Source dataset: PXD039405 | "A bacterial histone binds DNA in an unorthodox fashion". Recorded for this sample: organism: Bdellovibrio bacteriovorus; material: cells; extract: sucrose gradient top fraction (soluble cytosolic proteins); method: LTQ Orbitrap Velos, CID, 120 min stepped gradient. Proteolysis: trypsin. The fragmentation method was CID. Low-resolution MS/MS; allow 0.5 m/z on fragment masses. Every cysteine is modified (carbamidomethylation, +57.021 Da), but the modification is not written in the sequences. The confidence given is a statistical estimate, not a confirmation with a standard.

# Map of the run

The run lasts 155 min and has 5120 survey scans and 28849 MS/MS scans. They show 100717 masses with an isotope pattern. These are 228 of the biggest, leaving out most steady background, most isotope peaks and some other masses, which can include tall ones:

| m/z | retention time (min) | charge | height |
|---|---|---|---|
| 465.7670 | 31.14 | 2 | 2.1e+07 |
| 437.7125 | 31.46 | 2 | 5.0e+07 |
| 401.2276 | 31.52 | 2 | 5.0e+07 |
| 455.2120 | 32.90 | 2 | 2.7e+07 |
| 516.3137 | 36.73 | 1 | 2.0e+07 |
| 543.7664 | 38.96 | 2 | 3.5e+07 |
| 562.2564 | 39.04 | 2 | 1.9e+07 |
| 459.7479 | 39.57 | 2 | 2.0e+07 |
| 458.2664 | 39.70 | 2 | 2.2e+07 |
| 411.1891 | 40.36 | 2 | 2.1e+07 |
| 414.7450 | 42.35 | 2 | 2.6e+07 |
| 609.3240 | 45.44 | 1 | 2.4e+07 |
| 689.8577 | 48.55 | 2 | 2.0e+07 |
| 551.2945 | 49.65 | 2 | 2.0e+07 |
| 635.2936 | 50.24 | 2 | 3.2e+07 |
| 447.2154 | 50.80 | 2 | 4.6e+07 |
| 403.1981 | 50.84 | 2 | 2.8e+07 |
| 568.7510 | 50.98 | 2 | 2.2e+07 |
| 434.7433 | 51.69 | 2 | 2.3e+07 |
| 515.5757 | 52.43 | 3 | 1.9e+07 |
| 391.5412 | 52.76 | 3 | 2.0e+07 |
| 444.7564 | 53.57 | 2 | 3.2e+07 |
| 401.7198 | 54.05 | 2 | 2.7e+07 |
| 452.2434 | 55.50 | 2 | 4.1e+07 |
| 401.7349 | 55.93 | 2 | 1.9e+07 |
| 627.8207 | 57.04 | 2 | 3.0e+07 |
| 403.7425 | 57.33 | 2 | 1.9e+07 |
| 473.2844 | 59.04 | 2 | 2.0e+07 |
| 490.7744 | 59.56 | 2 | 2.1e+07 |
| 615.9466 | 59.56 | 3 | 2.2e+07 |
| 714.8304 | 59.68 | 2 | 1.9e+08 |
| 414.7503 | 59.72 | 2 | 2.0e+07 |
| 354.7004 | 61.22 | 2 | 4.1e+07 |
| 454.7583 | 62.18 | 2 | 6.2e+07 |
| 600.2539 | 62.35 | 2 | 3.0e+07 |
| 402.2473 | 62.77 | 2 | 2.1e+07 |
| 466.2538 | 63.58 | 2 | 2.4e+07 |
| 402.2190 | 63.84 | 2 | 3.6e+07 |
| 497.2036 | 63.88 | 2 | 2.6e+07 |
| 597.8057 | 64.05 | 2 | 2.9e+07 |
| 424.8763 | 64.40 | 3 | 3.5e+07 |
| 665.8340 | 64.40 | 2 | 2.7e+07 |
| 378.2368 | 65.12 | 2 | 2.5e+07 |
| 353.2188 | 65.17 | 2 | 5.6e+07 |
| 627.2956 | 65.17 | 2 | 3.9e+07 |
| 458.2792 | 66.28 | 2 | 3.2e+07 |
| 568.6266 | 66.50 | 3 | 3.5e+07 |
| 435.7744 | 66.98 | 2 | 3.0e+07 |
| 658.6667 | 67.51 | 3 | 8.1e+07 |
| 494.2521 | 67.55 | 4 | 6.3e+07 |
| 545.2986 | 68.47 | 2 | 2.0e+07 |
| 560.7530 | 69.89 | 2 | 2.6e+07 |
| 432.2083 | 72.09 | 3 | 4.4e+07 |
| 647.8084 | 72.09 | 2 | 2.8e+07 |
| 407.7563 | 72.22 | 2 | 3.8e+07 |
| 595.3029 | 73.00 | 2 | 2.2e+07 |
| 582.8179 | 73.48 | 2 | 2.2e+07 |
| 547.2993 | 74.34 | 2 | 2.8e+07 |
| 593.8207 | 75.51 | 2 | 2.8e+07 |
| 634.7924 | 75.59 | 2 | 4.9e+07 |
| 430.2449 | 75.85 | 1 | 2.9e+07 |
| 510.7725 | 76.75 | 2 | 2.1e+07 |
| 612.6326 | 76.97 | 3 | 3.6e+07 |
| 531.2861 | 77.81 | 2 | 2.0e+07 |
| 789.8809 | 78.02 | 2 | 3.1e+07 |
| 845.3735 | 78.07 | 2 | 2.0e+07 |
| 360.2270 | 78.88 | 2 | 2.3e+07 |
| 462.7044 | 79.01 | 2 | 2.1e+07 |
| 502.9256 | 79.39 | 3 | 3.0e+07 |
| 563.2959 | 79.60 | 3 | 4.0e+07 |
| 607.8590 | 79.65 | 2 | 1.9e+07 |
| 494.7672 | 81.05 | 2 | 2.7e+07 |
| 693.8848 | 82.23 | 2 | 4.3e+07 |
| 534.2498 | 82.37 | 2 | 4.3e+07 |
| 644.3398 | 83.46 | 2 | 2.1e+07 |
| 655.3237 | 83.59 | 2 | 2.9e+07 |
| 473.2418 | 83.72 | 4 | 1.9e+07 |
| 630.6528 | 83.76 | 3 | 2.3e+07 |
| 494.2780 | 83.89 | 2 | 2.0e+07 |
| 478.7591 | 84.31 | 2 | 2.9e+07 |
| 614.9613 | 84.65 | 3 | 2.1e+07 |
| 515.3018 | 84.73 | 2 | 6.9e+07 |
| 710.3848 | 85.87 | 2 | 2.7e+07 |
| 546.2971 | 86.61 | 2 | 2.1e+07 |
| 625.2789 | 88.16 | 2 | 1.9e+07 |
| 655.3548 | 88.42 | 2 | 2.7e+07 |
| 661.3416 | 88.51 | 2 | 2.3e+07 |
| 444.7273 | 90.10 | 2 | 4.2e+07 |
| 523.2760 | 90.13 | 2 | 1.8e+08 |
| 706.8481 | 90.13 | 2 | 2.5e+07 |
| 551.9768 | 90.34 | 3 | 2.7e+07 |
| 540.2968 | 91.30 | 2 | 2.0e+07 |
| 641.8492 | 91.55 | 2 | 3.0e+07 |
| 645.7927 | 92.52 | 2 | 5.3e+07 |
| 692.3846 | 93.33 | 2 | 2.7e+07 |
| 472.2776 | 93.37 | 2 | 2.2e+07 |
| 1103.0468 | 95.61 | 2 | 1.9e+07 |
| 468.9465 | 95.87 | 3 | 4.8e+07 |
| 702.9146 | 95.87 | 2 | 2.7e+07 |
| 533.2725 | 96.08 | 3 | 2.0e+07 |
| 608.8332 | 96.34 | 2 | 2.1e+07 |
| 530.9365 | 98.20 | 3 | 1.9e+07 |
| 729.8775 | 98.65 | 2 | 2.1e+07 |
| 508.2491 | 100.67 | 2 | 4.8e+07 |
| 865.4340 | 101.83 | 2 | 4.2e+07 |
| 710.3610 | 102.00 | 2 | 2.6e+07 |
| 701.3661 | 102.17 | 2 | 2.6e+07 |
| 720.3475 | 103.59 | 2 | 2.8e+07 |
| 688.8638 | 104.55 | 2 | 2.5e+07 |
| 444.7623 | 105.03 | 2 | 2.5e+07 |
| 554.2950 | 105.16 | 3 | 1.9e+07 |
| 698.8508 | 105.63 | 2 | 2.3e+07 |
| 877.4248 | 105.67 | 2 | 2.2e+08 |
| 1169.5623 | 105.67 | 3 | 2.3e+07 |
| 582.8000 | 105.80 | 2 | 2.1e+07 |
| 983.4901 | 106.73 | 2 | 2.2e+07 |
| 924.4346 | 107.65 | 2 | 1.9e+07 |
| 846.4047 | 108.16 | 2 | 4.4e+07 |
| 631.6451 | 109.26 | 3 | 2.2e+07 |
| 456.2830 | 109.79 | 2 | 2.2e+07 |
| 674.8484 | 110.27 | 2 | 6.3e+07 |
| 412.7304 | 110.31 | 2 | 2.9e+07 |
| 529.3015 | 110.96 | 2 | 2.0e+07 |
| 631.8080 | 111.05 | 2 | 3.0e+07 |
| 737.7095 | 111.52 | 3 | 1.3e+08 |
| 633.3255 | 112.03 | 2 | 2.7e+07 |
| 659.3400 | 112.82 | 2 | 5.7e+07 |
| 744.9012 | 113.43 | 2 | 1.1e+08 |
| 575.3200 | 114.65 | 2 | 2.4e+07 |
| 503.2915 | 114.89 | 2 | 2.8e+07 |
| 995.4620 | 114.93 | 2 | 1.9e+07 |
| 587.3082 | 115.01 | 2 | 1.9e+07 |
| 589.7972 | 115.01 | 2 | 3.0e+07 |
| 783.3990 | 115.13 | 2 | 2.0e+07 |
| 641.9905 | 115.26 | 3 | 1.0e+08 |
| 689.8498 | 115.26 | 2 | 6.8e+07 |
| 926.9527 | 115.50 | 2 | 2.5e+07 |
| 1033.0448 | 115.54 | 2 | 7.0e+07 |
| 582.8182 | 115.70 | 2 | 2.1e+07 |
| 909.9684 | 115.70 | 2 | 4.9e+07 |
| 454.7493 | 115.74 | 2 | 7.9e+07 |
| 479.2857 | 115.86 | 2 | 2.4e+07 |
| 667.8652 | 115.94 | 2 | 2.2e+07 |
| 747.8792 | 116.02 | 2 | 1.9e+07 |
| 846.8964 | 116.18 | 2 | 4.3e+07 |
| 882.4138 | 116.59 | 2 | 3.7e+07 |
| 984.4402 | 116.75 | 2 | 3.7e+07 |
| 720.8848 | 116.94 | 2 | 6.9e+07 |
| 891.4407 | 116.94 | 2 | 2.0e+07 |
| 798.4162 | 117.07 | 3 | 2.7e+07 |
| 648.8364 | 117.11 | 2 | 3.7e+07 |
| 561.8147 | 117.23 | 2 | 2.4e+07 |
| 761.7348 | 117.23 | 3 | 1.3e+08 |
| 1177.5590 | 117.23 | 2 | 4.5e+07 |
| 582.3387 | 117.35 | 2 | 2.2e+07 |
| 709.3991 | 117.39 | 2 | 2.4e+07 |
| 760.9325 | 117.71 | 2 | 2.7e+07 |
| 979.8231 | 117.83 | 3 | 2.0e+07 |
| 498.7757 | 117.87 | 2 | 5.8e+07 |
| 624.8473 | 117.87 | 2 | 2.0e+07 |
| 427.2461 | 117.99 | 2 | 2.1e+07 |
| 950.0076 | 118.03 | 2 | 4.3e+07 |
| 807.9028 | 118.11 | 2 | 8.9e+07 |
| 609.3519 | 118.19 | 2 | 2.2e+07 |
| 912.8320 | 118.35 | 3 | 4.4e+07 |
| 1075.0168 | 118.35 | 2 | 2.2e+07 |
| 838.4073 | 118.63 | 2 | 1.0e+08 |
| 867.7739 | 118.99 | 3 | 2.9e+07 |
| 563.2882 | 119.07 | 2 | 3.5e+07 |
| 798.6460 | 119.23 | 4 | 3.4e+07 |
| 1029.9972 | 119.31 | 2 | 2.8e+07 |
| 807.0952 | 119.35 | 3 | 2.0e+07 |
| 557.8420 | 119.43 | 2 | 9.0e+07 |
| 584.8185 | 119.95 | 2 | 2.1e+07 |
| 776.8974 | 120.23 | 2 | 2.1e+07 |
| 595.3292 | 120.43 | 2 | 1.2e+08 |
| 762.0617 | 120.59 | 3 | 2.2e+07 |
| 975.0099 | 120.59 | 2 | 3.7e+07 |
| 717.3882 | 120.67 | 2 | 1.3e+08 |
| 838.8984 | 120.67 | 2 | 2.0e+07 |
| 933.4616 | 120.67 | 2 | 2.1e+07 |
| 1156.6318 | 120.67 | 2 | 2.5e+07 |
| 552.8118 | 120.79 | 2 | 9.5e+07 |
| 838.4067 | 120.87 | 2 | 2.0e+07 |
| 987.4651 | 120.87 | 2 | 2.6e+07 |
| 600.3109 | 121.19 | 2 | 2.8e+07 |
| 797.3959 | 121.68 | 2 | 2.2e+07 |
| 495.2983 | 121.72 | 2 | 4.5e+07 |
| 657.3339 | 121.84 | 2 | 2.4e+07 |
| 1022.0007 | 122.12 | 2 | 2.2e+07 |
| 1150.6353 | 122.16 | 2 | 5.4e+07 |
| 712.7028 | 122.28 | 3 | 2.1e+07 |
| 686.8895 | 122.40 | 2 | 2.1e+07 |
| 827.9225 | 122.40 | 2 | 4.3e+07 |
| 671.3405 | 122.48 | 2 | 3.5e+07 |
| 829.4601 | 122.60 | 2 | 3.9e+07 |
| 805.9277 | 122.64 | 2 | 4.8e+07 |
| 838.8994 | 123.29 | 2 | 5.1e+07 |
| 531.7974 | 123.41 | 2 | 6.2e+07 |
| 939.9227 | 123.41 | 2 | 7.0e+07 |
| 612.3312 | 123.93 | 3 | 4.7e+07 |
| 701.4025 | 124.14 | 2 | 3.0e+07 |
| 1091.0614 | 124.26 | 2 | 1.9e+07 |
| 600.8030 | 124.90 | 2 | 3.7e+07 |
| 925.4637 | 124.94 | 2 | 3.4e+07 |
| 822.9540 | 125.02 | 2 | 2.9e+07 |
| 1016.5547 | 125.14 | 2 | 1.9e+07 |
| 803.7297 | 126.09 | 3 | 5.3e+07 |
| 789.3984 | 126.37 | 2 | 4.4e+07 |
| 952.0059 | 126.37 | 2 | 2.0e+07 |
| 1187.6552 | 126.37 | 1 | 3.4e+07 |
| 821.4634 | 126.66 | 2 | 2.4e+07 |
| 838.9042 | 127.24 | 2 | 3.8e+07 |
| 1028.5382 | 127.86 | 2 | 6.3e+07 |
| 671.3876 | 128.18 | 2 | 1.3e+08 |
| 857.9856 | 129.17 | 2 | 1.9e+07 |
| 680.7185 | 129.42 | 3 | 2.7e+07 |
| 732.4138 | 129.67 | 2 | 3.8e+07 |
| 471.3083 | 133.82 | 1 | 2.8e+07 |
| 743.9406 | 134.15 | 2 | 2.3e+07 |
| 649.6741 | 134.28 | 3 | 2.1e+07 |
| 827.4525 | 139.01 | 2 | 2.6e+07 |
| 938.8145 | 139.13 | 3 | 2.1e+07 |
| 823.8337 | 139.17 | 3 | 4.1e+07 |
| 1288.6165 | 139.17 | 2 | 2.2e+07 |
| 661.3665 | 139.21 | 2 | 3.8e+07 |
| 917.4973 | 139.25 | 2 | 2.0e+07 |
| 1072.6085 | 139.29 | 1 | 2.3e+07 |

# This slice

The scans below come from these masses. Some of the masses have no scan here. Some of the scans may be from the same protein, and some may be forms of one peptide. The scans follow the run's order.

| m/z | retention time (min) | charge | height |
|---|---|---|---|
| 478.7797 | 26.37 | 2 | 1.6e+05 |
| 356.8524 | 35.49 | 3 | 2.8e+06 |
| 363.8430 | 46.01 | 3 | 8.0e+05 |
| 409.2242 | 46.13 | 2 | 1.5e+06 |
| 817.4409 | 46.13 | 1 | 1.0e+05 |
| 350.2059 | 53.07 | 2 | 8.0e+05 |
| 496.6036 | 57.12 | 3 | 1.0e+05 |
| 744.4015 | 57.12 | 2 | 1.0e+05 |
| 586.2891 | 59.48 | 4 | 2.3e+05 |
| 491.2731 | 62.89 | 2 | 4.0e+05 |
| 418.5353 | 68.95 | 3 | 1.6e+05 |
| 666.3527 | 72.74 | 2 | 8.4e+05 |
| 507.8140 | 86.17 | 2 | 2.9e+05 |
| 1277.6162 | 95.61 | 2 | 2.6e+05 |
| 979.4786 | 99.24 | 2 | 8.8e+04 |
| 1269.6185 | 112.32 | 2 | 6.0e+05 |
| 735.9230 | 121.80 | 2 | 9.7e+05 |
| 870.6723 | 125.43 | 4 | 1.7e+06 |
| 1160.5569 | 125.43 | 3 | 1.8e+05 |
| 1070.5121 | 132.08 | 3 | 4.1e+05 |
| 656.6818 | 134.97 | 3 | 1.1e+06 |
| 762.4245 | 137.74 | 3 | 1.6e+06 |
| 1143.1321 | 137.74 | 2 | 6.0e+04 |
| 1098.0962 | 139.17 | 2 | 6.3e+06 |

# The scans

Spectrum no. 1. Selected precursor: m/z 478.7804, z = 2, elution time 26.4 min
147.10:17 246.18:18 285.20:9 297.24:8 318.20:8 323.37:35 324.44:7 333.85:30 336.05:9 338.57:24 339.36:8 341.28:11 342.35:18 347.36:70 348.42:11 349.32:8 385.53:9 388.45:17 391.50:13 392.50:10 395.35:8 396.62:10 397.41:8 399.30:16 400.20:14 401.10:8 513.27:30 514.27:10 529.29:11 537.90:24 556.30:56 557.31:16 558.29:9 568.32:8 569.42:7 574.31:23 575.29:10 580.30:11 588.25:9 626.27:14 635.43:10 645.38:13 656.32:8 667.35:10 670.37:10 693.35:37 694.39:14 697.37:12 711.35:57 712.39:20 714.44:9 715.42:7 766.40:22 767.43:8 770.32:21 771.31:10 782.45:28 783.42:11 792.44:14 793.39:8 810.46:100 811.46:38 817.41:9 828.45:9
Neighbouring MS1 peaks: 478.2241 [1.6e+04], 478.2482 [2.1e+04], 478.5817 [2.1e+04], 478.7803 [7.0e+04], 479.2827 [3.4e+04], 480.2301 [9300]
Suggested sequence: LERNPTVK (0.98)
Protein: Tryptophan--tRNA ligase (trpS, Q6MQG1)
Assignments: 147.10 -> y1; 246.18 -> y2; 347.36 -> y3; 399.30 -> b3; 513.27 -> b4; 514.27 -> b4 isotope; 558.29 -> y5; 693.35 -> b6-H2O; 697.37 -> y6-NH3; 711.35 -> b6; 712.39 -> b6 isotope; 714.44 -> y6; 792.44 -> b7-H2O; 810.46 -> b7; 811.46 -> b7 isotope

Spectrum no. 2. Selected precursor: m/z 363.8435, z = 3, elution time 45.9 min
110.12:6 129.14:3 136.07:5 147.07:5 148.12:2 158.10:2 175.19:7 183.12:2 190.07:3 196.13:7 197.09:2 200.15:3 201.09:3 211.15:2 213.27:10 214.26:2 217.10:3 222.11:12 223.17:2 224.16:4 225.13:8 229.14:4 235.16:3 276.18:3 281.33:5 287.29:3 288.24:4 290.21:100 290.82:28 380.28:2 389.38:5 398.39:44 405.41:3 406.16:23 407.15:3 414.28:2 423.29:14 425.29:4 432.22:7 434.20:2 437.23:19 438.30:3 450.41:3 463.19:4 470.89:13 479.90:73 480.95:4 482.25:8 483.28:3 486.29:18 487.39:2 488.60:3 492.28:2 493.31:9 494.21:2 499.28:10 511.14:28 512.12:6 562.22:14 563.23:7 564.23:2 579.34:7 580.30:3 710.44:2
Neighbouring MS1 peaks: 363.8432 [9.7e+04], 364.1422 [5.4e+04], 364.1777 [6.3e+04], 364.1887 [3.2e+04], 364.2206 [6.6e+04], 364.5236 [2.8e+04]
Suggested sequence: MYTDPGHIR (0.99)
Protein: Tryptophan--tRNA ligase (trpS, Q6MQG1)
Assignments: 110.12 -> H immonium; 136.07 -> Y immonium; 175.19 -> y1; 213.27 -> y3++; 288.24 -> y2; 290.21 -> y5++; 398.39 -> y7++; 425.29 -> y3; 470.89 -> y8-H2O++; 479.90 -> y8++; 482.25 -> y4; 483.28 -> y4 isotope; 511.14 -> b4; 512.12 -> b4 isotope; 562.22 -> y5-NH3; 579.34 -> y5; 580.30 -> y5 isotope

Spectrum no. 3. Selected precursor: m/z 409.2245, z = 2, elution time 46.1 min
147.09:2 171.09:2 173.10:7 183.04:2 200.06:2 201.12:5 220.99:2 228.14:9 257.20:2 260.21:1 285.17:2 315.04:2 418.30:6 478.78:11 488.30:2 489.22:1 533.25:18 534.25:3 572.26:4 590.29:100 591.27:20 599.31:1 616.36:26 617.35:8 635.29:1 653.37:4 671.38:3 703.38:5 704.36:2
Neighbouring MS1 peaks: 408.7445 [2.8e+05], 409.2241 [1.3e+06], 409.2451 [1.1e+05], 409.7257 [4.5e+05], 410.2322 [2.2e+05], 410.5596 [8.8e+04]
Suggested sequence: GGLGDGTLK (0.99)
Protein: Tryptophan--tRNA ligase (trpS, Q6MQG1)
Assignments: 147.09 -> y1; 200.06 -> a3; 228.14 -> b3; 257.20 -> a4; 260.21 -> y2; 285.17 -> b4; 418.30 -> y4; 533.25 -> y5; 534.25 -> y5 isotope; 572.26 -> y6-H2O; 590.29 -> y6; 591.27 -> y6 isotope; 653.37 -> b8-H2O; 671.38 -> b8; 703.38 -> y7; 704.36 -> y7 isotope

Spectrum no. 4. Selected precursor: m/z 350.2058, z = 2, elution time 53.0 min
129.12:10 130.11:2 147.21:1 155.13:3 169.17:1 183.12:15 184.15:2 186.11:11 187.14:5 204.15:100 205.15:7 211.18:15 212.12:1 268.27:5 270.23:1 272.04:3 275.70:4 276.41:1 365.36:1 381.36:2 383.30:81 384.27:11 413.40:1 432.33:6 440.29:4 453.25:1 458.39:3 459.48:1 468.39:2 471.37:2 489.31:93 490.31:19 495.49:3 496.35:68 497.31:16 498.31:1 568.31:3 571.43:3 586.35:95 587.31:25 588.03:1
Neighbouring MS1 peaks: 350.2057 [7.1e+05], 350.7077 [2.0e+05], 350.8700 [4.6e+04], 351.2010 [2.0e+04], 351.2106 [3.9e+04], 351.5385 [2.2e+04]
Suggested sequence: LPGIDGK (0.99)
Protein: Tryptophan--tRNA ligase (trpS, Q6MQG1)
Assignments: 129.12 -> y1-H2O; 183.12 -> a2; 186.11 -> y2-H2O; 204.15 -> y2; 211.18 -> b2; 268.27 -> b3; 381.36 -> b4; 432.33 -> y4; 489.31 -> y5; 490.31 -> y5 isotope; 496.35 -> b5; 497.31 -> b5 isotope; 568.31 -> y6-H2O; 586.35 -> y6; 587.31 -> y6 isotope

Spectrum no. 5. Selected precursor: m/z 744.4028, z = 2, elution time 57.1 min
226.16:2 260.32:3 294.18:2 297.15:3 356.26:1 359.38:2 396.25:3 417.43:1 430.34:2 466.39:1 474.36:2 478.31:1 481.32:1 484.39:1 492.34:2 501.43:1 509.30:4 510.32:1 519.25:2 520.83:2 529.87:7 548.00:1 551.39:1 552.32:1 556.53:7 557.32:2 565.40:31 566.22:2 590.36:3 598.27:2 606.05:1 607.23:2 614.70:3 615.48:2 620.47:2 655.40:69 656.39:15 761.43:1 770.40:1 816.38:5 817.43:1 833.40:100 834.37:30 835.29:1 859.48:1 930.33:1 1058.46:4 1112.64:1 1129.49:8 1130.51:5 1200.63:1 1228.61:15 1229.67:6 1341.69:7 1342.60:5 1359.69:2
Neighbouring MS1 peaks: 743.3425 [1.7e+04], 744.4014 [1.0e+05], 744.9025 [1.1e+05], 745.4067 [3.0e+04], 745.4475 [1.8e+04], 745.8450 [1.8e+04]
Suggested sequence: RAQYAQDPQAVLK (0.99)
Protein: Tryptophan--tRNA ligase (trpS, Q6MQG1)
Assignments: 260.32 -> y2; 359.38 -> y3; 430.34 -> y4; 529.87 -> b9++; 565.40 -> b10++; 590.36 -> b5; 655.40 -> y6; 656.39 -> y6 isotope; 816.38 -> b7-NH3; 817.43 -> b7-NH3 isotope; 833.40 -> b7; 834.37 -> b7 isotope; 1058.46 -> b9; 1129.49 -> b10; 1130.51 -> b10 isotope; 1228.61 -> b11; 1229.67 -> b11 isotope; 1341.69 -> b12; 1342.60 -> b12 isotope

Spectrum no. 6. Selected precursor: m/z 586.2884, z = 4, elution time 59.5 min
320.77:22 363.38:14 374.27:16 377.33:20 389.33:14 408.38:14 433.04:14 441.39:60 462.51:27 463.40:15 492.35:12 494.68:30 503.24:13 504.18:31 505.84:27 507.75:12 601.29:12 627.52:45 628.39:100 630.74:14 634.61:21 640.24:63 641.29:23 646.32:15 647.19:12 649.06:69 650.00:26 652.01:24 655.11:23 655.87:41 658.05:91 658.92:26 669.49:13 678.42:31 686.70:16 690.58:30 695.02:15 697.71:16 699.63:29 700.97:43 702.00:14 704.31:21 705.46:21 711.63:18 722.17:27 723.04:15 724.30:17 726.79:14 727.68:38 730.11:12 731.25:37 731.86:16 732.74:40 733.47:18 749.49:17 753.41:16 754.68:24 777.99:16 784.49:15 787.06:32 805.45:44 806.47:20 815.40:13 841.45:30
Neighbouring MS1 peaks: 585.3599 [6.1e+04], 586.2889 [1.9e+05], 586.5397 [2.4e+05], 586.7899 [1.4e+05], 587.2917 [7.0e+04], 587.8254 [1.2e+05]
Suggested sequence: unidentified

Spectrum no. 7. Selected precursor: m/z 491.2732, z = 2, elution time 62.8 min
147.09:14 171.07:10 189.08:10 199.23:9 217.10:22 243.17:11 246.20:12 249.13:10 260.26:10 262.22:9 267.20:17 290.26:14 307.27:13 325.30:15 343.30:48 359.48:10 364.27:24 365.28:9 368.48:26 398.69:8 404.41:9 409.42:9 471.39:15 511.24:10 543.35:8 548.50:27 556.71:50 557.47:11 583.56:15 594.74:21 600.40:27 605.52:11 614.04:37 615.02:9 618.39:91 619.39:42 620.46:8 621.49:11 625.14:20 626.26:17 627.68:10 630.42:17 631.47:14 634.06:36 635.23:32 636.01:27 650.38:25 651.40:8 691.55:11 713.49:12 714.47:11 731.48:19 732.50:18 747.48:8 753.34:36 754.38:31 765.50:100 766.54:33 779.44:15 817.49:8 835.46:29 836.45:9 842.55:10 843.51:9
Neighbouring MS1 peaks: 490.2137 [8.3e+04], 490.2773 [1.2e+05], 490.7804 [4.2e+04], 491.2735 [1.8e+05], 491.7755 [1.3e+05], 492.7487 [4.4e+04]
Suggested sequence: TDFFKPVK (0.99)
Protein: Tryptophan--tRNA ligase (trpS, Q6MQG1)
Assignments: 147.09 -> y1; 189.08 -> a2; 217.10 -> b2; 246.20 -> y2; 343.30 -> y3; 364.27 -> b3; 365.28 -> b3 isotope; 471.39 -> y4; 511.24 -> b4; 618.39 -> y5; 619.39 -> y5 isotope; 747.48 -> y6-H2O; 765.50 -> y6; 766.54 -> y6 isotope; 817.49 -> b7-H2O; 835.46 -> b7; 836.45 -> b7 isotope

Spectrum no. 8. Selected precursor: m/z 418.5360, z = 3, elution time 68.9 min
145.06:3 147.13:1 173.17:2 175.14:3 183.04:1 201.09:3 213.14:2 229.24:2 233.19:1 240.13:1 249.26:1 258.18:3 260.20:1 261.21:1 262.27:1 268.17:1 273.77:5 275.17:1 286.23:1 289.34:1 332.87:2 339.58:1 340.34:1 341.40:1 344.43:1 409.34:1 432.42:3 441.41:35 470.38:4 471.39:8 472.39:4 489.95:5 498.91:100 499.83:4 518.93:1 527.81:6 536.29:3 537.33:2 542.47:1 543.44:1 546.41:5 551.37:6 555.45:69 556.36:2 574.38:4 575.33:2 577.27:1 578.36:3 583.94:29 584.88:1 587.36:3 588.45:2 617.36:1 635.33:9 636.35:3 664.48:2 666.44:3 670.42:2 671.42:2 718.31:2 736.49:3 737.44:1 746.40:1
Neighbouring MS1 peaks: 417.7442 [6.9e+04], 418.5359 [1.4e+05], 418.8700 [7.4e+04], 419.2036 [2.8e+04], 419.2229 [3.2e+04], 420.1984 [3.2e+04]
Suggested sequence: SGLDYTAHFSR (0.99)
Protein: Outer membrane protein beta-barrel domain-containing protein (Bd3067, Q6MIT1)
Assignments: 145.06 -> b2; 175.14 -> y1; 258.18 -> b3; 273.77 -> y4++; 441.41 -> y7++; 498.91 -> y8++; 536.29 -> b5; 555.45 -> y9++; 583.94 -> y10++

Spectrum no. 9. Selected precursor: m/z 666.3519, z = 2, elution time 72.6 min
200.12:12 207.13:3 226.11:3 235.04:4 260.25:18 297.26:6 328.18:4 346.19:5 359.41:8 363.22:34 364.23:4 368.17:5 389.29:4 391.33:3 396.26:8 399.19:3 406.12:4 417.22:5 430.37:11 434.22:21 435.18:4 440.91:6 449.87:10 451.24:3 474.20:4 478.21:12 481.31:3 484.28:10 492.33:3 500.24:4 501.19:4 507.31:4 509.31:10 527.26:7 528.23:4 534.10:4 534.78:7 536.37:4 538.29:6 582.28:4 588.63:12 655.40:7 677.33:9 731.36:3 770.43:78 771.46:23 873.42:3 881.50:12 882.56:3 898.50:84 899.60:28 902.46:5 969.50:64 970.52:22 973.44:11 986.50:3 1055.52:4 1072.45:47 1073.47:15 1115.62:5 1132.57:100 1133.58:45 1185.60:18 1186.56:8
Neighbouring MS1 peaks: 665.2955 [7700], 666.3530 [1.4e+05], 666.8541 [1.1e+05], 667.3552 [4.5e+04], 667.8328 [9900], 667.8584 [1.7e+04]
Against scan 5, the neutral mass is about 156.10 Da lighter. Shared peaks include scan 5's y2, y3, y4 and y6. Shifted by that mass: scan 5's b5 to 434.22 (b4 here), b7 to 677.33 (b6 here), b9 to 902.46 (b8 here), b10 to 973.44 (b9 here), b11 to 1072.45 (b10 here).
Suggested sequence: AQYAQDPQAVLK (0.99)
Protein: Tryptophan--tRNA ligase (trpS, Q6MQG1)
Assignments: 200.12 -> b2; 260.25 -> y2; 328.18 -> y6++; 346.19 -> b3-NH3; 359.41 -> y3; 363.22 -> b3; 364.23 -> b3 isotope; 417.22 -> b4-NH3; 430.37 -> y4; 434.22 -> b4; 435.18 -> b4 isotope; 449.87 -> y8++; 655.40 -> y6; 677.33 -> b6; 770.43 -> y7; 771.46 -> y7 isotope; 881.50 -> y8-NH3; 882.56 -> y8-NH3 isotope; 898.50 -> y8; 899.60 -> y8 isotope; 902.46 -> b8; 969.50 -> y9; 970.52 -> y9 isotope; 973.44 -> b9; 1055.52 -> b10-NH3; 1072.45 -> b10; 1073.47 -> b10 isotope; 1115.62 -> y10-NH3; 1132.57 -> y10; 1133.58 -> y10 isotope; 1185.60 -> b11; 1186.56 -> b11 isotope

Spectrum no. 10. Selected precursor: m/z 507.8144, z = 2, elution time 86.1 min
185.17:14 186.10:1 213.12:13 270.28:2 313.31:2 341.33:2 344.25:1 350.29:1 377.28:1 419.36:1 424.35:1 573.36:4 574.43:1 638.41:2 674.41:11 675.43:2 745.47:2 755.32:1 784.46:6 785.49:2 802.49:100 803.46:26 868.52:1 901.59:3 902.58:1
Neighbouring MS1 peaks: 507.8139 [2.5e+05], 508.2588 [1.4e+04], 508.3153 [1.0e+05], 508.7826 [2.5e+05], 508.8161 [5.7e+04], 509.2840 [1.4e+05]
Suggested sequence: LVGATEALLK (0.99)
Protein: Putative Purine nucleoside phosphorylase (Bd0140, Q6MRE7)
Assignments: 185.17 -> a2; 213.12 -> b2; 341.33 -> b4; 573.36 -> y5; 574.43 -> y5 isotope; 674.41 -> y6; 675.43 -> y6 isotope; 745.47 -> y7; 784.46 -> y8-H2O; 802.49 -> y8; 803.46 -> y8 isotope; 868.52 -> b9; 901.59 -> y9; 902.58 -> y9 isotope

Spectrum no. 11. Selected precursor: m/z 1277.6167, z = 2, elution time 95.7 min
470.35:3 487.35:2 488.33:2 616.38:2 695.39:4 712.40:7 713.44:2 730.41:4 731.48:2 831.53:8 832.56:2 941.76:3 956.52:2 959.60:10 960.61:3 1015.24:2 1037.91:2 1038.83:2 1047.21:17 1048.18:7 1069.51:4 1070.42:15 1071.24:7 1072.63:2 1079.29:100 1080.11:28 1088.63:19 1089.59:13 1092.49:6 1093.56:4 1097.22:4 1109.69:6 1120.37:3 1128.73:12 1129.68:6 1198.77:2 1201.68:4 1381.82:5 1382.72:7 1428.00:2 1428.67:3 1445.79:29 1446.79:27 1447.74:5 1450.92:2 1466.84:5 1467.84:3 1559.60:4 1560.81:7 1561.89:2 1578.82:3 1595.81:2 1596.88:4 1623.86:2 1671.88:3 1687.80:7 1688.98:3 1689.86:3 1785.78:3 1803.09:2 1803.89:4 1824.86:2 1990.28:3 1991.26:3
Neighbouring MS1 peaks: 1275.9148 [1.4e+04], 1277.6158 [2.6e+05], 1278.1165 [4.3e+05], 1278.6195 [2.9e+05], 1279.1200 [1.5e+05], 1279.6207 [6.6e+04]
Suggested sequence: ANLVPAGEDQNPM(ox)IEQTNEIAQR (0.99)
Protein: Tryptophan--tRNA ligase (trpS, Q6MQG1)
Assignments: 470.35 -> y4-NH3; 487.35 -> y4; 616.38 -> y5; 712.40 -> y6-H2O; 730.41 -> y6; 731.48 -> y6 isotope; 831.53 -> y7; 832.56 -> y7 isotope; 959.60 -> y8; 960.61 -> y8 isotope; 1079.29 -> y19++; 1088.63 -> y9; 1089.59 -> y9 isotope; 1092.49 -> b11-NH3; 1093.56 -> b11-NH3 isotope; 1109.69 -> b11; 1128.73 -> y20++; 1201.68 -> y10; 1428.67 -> y12-NH3; 1445.79 -> y12; 1446.79 -> y12 isotope; 1466.84 -> b14; 1467.84 -> b14 isotope; 1578.82 -> b15-NH3; 1595.81 -> b15; 1687.80 -> y14; 1688.98 -> y14 isotope; 1824.86 -> b17

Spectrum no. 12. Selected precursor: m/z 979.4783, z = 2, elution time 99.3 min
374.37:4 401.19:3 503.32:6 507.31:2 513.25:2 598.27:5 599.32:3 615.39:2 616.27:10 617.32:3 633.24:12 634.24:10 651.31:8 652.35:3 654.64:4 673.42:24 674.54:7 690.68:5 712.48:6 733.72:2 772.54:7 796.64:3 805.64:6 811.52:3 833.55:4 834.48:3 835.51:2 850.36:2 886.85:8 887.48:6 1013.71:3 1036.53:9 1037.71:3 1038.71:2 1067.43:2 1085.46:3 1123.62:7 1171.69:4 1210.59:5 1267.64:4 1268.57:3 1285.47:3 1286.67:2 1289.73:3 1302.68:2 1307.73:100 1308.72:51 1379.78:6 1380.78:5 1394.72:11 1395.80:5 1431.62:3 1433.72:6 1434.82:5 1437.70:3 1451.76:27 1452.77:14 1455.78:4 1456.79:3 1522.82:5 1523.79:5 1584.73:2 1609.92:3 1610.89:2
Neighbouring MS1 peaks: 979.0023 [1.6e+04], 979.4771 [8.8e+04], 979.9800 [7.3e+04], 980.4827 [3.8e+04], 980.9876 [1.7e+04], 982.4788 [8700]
Suggested sequence: ANYSAGSPSSYTVGLEAGVK (0.99)
Protein: Outer membrane protein beta-barrel domain-containing protein (Bd3067, Q6MIT1)
Assignments: 374.37 -> y4; 503.32 -> y5; 507.31 -> b5; 616.27 -> y6; 617.32 -> y6 isotope; 633.24 -> b7-H2O; 651.31 -> b7; 652.35 -> b7 isotope; 673.42 -> y7; 674.54 -> y7 isotope; 772.54 -> y8; 886.85 -> y18++; 1036.53 -> y10; 1037.71 -> y10 isotope; 1067.43 -> b11-H2O; 1085.46 -> b11; 1123.62 -> y11; 1210.59 -> y12; 1267.64 -> b13-H2O; 1285.47 -> b13; 1286.67 -> b13 isotope; 1289.73 -> y13-H2O; 1307.73 -> y13; 1308.72 -> y13 isotope; 1394.72 -> y14; 1395.80 -> y14 isotope; 1433.72 -> y15-H2O; 1437.70 -> b15-H2O; 1451.76 -> y15; 1452.77 -> y15 isotope; 1455.78 -> b15; 1456.79 -> b15 isotope; 1522.82 -> y16; 1523.79 -> y16 isotope; 1584.73 -> b16; 1609.92 -> y17; 1610.89 -> y17 isotope

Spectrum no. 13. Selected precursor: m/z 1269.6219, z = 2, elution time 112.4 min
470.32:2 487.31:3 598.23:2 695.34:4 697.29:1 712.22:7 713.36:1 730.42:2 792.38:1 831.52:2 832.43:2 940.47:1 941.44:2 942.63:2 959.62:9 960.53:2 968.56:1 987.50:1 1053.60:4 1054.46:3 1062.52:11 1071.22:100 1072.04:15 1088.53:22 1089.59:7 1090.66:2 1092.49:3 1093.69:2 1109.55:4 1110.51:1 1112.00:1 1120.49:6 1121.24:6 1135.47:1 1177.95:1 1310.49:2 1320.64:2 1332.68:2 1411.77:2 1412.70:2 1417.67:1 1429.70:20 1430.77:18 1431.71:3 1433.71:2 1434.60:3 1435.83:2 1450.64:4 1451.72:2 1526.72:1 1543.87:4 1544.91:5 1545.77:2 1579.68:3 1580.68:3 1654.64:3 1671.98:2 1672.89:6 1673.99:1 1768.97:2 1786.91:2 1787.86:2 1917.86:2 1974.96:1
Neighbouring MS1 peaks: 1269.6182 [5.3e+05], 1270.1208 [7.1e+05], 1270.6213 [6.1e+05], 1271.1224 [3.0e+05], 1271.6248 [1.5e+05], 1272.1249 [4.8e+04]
Compared with scan 11, this peptide measures about 15.99 Da lighter. Recurring here: that scan's b11, y4, y6, y7, y8 and y9. Shifted by that mass, divided by the ion's charge: that scan's b14 to 1450.64, b15 to 1579.68, y12 to 1429.70, y19++ to 1071.22, y20++ to 1120.49.
Suggested sequence: ANLVPAGEDQNPMIEQTNEIAQR (0.99)
Protein: Tryptophan--tRNA ligase (trpS, Q6MQG1)
Assignments: 487.31 -> y4; 730.42 -> y6; 831.52 -> y7; 832.43 -> y7 isotope; 959.62 -> y8; 960.53 -> y8 isotope; 1071.22 -> y19++; 1088.53 -> y9; 1089.59 -> y9 isotope; 1092.49 -> b11-NH3; 1109.55 -> b11; 1110.51 -> b11 isotope; 1120.49 -> y20++; 1320.64 -> b13-NH3; 1411.77 -> y12-H2O; 1429.70 -> y12; 1430.77 -> y12 isotope; 1433.71 -> b14-NH3; 1450.64 -> b14; 1451.72 -> b14 isotope; 1543.87 -> y13; 1579.68 -> b15; 1580.68 -> b15 isotope; 1786.91 -> y15; 1787.86 -> y15 isotope

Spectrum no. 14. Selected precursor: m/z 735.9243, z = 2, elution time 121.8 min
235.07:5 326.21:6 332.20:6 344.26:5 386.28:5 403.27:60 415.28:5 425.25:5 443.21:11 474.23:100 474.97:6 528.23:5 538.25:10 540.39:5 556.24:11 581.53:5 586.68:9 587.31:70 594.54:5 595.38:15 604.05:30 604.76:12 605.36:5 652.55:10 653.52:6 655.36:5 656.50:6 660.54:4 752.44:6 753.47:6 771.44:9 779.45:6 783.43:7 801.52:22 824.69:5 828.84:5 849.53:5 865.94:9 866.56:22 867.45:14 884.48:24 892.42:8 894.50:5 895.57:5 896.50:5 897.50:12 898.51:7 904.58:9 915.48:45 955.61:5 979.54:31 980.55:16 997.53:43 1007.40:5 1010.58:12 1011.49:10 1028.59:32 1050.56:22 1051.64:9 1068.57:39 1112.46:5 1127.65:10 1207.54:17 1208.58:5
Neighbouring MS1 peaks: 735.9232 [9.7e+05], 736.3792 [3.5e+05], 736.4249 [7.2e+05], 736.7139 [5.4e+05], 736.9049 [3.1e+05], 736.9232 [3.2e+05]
Suggested sequence: LTEVLNTIIAPMR (0.99)
Protein: Tryptophan--tRNA ligase (trpS, Q6MQG1)
Assignments: 326.21 -> b3-H2O; 344.26 -> b3; 403.27 -> y3; 415.28 -> a4; 425.25 -> b4-H2O; 443.21 -> b4; 474.23 -> y4; 528.23 -> a5; 538.25 -> b5-H2O; 556.24 -> b5; 587.31 -> y5; 753.47 -> b7-H2O; 771.44 -> b7; 783.43 -> y7-H2O; 801.52 -> y7; 866.56 -> b8-H2O; 884.48 -> b8; 897.50 -> y8-H2O; 915.48 -> y8; 979.54 -> b9-H2O; 997.53 -> b9; 1010.58 -> y9-H2O; 1028.59 -> y9; 1050.56 -> b10-H2O; 1051.64 -> b10-H2O isotope; 1068.57 -> b10; 1127.65 -> y10

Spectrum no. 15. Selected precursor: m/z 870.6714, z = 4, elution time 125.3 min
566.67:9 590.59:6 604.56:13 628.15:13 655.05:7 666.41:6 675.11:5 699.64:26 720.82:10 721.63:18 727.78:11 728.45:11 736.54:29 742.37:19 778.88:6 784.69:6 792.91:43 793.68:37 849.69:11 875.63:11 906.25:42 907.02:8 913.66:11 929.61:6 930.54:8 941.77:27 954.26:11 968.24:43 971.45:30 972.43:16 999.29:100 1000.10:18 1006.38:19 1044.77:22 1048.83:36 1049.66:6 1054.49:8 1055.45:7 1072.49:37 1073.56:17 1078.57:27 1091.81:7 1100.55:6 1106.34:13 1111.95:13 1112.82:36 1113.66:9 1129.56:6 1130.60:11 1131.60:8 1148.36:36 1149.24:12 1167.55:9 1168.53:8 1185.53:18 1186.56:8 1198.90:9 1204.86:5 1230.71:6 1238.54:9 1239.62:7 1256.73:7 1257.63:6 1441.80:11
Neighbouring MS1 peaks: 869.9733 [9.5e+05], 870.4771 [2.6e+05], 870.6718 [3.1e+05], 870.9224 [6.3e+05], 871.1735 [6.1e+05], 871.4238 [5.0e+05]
Suggested sequence: NRVDLQDSHDQYIIIADVQALTDNYDDTTK (0.99)
Protein: Tryptophan--tRNA ligase (trpS, Q6MQG1)
Assignments: 604.56 -> b15+++; 628.15 -> b16+++; 655.05 -> b11++; 699.64 -> b18+++; 736.54 -> b12++; 742.37 -> y6; 792.91 -> b13++; 849.69 -> b14++; 875.63 -> b23+++; 906.25 -> b15++; 913.66 -> b24+++; 941.77 -> b16++; 968.24 -> b25+++; 971.45 -> y8; 972.43 -> y8 isotope; 999.29 -> b17++ or y26+++; 1006.38 -> b26+++; 1044.77 -> b27+++; 1048.83 -> b18++; 1054.49 -> y9-H2O; 1072.49 -> y9; 1073.56 -> y9 isotope; 1112.82 -> b19++; 1148.36 -> b20++; 1167.55 -> y10-H2O; 1185.53 -> y10; 1186.56 -> y10 isotope; 1204.86 -> b21++; 1238.54 -> y11-H2O; 1256.73 -> y11; 1257.63 -> y11 isotope; 1441.80 -> y25++

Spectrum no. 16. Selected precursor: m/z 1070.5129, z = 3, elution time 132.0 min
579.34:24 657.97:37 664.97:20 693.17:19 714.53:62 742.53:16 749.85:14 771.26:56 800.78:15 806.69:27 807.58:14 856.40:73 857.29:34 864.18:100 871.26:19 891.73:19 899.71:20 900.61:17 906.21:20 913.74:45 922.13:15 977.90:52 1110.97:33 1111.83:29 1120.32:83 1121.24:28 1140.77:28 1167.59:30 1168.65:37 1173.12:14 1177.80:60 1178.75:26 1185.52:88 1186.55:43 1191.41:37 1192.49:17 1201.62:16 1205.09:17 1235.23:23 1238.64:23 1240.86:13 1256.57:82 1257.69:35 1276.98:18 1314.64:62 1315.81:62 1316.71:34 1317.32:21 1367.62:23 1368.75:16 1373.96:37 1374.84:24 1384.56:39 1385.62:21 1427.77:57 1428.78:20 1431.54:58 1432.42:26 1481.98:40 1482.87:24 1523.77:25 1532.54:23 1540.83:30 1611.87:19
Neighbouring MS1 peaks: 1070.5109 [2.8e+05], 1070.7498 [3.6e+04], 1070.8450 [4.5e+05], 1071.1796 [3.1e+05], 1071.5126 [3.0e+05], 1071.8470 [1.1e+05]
Relative to scan 15, this peptide measures about 270.14 Da lighter. Shared peaks include that scan's y10 and y11. Moved by the same mass, divided by the ion's charge: that scan's b13++ to 657.97 (b11++ here), b14++ to 714.53 (b12++ here), b16++ to 806.69 (b14++ here), b18++ to 913.74 (b16++ here), b19++ to 977.90 (b17++ here).
Suggested sequence: VDLQDSHDQYIIIADVQALTDNYDDTTK (0.99)
Protein: Tryptophan--tRNA ligase (trpS, Q6MQG1)
Assignments: 579.34 -> y5; 657.97 -> b11++; 714.53 -> b12++; 742.53 -> y13++ or y6; 806.69 -> b14++; 856.40 -> y7; 857.29 -> y7 isotope; 864.18 -> b15++; 913.74 -> b16++; 977.90 -> b17++; 1120.32 -> b20++; 1167.59 -> y10-H2O; 1177.80 -> b21++; 1185.52 -> y10; 1186.55 -> y10 isotope; 1201.62 -> b10; 1238.64 -> y11-H2O; 1256.57 -> y11; 1257.69 -> y11 isotope; 1276.98 -> y22++; 1314.64 -> b11; 1367.62 -> y12-NH3; 1368.75 -> y12-NH3 isotope; 1373.96 -> b24++; 1384.56 -> y12; 1385.62 -> y12 isotope; 1427.77 -> b12; 1428.78 -> b12 isotope; 1431.54 -> b25++; 1481.98 -> b26++; 1532.54 -> b27++; 1540.83 -> b13; 1611.87 -> b14

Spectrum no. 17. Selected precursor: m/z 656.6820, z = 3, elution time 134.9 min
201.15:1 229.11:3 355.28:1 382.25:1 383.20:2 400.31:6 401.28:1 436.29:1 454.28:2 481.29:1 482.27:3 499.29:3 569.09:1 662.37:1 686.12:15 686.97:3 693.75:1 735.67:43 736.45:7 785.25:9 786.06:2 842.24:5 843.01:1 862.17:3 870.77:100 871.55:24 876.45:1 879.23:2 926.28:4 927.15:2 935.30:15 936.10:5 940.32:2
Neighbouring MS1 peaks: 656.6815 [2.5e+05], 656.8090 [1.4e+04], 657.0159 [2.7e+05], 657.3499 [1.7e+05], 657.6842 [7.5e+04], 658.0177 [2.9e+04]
Suggested sequence: VEGNVVFSFLDVFDPRK (0.99)
Protein: Tryptophan--tRNA ligase (trpS, Q6MQG1)
Assignments: 229.11 -> b2; 482.27 -> b5-NH3; 499.29 -> b5; 686.12 -> y11++; 735.67 -> y12++; 785.25 -> y13++ or b14++; 842.24 -> y14++; 870.77 -> y15++; 935.30 -> y16++

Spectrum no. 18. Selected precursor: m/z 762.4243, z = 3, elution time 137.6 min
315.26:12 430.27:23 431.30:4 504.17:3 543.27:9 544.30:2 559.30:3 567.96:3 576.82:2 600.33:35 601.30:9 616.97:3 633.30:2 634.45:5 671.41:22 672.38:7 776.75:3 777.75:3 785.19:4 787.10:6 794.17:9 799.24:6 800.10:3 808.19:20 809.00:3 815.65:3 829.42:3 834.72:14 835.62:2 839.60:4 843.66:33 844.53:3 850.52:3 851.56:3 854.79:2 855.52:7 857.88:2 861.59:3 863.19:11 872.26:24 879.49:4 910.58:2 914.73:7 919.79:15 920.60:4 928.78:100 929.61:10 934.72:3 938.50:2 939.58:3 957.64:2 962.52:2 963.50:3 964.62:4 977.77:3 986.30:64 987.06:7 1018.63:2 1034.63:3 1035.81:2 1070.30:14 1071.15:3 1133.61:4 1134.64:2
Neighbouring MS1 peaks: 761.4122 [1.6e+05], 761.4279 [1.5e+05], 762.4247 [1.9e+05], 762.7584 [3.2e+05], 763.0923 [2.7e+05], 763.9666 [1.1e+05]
Suggested sequence: VRDNILQVTLDYLAAGIDPAK (0.99)
Protein: Tryptophan--tRNA ligase (trpS, Q6MQG1)
Assignments: 315.26 -> y3; 430.27 -> y4; 431.30 -> y4 isotope; 543.27 -> y5; 544.30 -> y5 isotope; 600.33 -> y6; 601.30 -> y6 isotope; 634.45 -> b11++; 671.41 -> y7; 672.38 -> y7 isotope; 808.19 -> b14++; 834.72 -> b15-H2O++; 839.60 -> b7; 843.66 -> b15++; 855.52 -> y9; 863.19 -> b16-H2O++; 872.26 -> b16++; 919.79 -> b17-H2O++; 928.78 -> b17++; 938.50 -> b8; 986.30 -> b18++; 1018.63 -> y10; 1034.63 -> b19++; 1070.30 -> b20++; 1133.61 -> y11; 1134.64 -> y11 isotope

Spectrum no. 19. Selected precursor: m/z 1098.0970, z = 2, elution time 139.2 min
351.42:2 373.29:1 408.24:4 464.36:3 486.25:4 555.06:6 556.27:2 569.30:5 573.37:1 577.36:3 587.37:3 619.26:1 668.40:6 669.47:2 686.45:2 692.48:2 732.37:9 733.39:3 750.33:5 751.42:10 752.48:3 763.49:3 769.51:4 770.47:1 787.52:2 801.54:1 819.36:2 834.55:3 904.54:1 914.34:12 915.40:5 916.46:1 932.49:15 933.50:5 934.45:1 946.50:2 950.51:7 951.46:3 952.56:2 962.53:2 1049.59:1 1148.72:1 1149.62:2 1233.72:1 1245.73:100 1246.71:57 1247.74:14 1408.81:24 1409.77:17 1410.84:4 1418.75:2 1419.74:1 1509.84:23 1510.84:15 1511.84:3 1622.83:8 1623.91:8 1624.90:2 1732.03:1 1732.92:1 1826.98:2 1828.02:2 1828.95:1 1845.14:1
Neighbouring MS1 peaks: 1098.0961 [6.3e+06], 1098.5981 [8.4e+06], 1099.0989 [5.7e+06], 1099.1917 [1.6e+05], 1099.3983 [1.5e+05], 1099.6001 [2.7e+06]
Suggested sequence: SLPAGFLTYPVSQAADILGFK (0.99)
Protein: Tryptophan--tRNA ligase (trpS, Q6MQG1)
Assignments: 408.24 -> b5-H2O; 464.36 -> y4; 573.37 -> b6; 577.36 -> y5; 668.40 -> b7-H2O; 669.47 -> b7-H2O isotope; 686.45 -> b7; 692.48 -> y6; 763.49 -> y7; 769.51 -> b8-H2O; 770.47 -> b8-H2O isotope; 787.52 -> b8; 834.55 -> y8; 914.34 -> y17++; 932.49 -> b9-H2O; 950.51 -> b9; 951.46 -> b9 isotope; 962.53 -> y9; 1233.72 -> b12; 1245.73 -> y12; 1246.71 -> y12 isotope; 1408.81 -> y13; 1409.77 -> y13 isotope; 1509.84 -> y14; 1510.84 -> y14 isotope; 1622.83 -> y15; 1623.91 -> y15 isotope

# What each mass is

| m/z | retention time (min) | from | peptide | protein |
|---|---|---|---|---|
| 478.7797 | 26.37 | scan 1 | LERNPTVK | trpS |
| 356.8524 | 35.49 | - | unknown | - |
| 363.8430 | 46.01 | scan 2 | MYTDPGHIR | trpS |
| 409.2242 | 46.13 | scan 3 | GGLGDGTLK | trpS |
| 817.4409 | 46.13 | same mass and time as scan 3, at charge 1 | GGLGDGTLK | trpS |
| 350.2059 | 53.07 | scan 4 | LPGIDGK | trpS |
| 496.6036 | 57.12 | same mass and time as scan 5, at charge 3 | RAQYAQDPQAVLK | trpS |
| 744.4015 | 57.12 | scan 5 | RAQYAQDPQAVLK | trpS |
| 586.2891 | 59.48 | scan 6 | unknown | - |
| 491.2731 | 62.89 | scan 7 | TDFFKPVK | trpS |
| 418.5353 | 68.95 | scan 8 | SGLDYTAHFSR | Outer membrane protein beta-barrel domain-containing protein (Q6MIT1) |
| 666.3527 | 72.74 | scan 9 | AQYAQDPQAVLK | trpS |
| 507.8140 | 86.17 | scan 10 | LVGATEALLK | Putative Purine nucleoside phosphorylase (Q6MRE7) |
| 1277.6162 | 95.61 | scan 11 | ANLVPAGEDQNPM(ox)IEQTNEIAQR | trpS |
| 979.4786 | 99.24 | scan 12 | ANYSAGSPSSYTVGLEAGVK | Outer membrane protein beta-barrel domain-containing protein (Q6MIT1) |
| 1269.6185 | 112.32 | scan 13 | ANLVPAGEDQNPMIEQTNEIAQR | trpS |
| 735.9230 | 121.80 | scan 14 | LTEVLNTIIAPMR | trpS |
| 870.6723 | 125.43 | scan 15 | NRVDLQDSHDQYIIIADVQALTDNYDDTTK | trpS |
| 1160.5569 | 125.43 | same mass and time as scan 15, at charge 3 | NRVDLQDSHDQYIIIADVQALTDNYDDTTK | trpS |
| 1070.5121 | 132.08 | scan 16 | VDLQDSHDQYIIIADVQALTDNYDDTTK | trpS |
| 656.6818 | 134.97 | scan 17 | VEGNVVFSFLDVFDPRK | trpS |
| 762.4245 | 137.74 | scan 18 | VRDNILQVTLDYLAAGIDPAK | trpS |
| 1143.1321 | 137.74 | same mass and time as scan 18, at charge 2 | VRDNILQVTLDYLAAGIDPAK | trpS |
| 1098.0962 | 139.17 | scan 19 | SLPAGFLTYPVSQAADILGFK | trpS |

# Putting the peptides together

- Scans 1, 2, 3, 4, 5, 7, 9, 11, 13, 14, 15, 16, 17, 18 and 19: 14 peptides of Tryptophan--tRNA ligase (trpS, Q6MQG1). These scans cover residues 26-76, 104-111, 122-165, 172-179, 188-194, 221-229, 236-252, 265-273, 276-288 and 291-303 of its 331 residues.
- Scans 8 and 12: 2 peptides of Outer membrane protein beta-barrel domain-containing protein (Bd3067, Q6MIT1). These scans cover residues 100-110 and 150-169 of its 216 residues.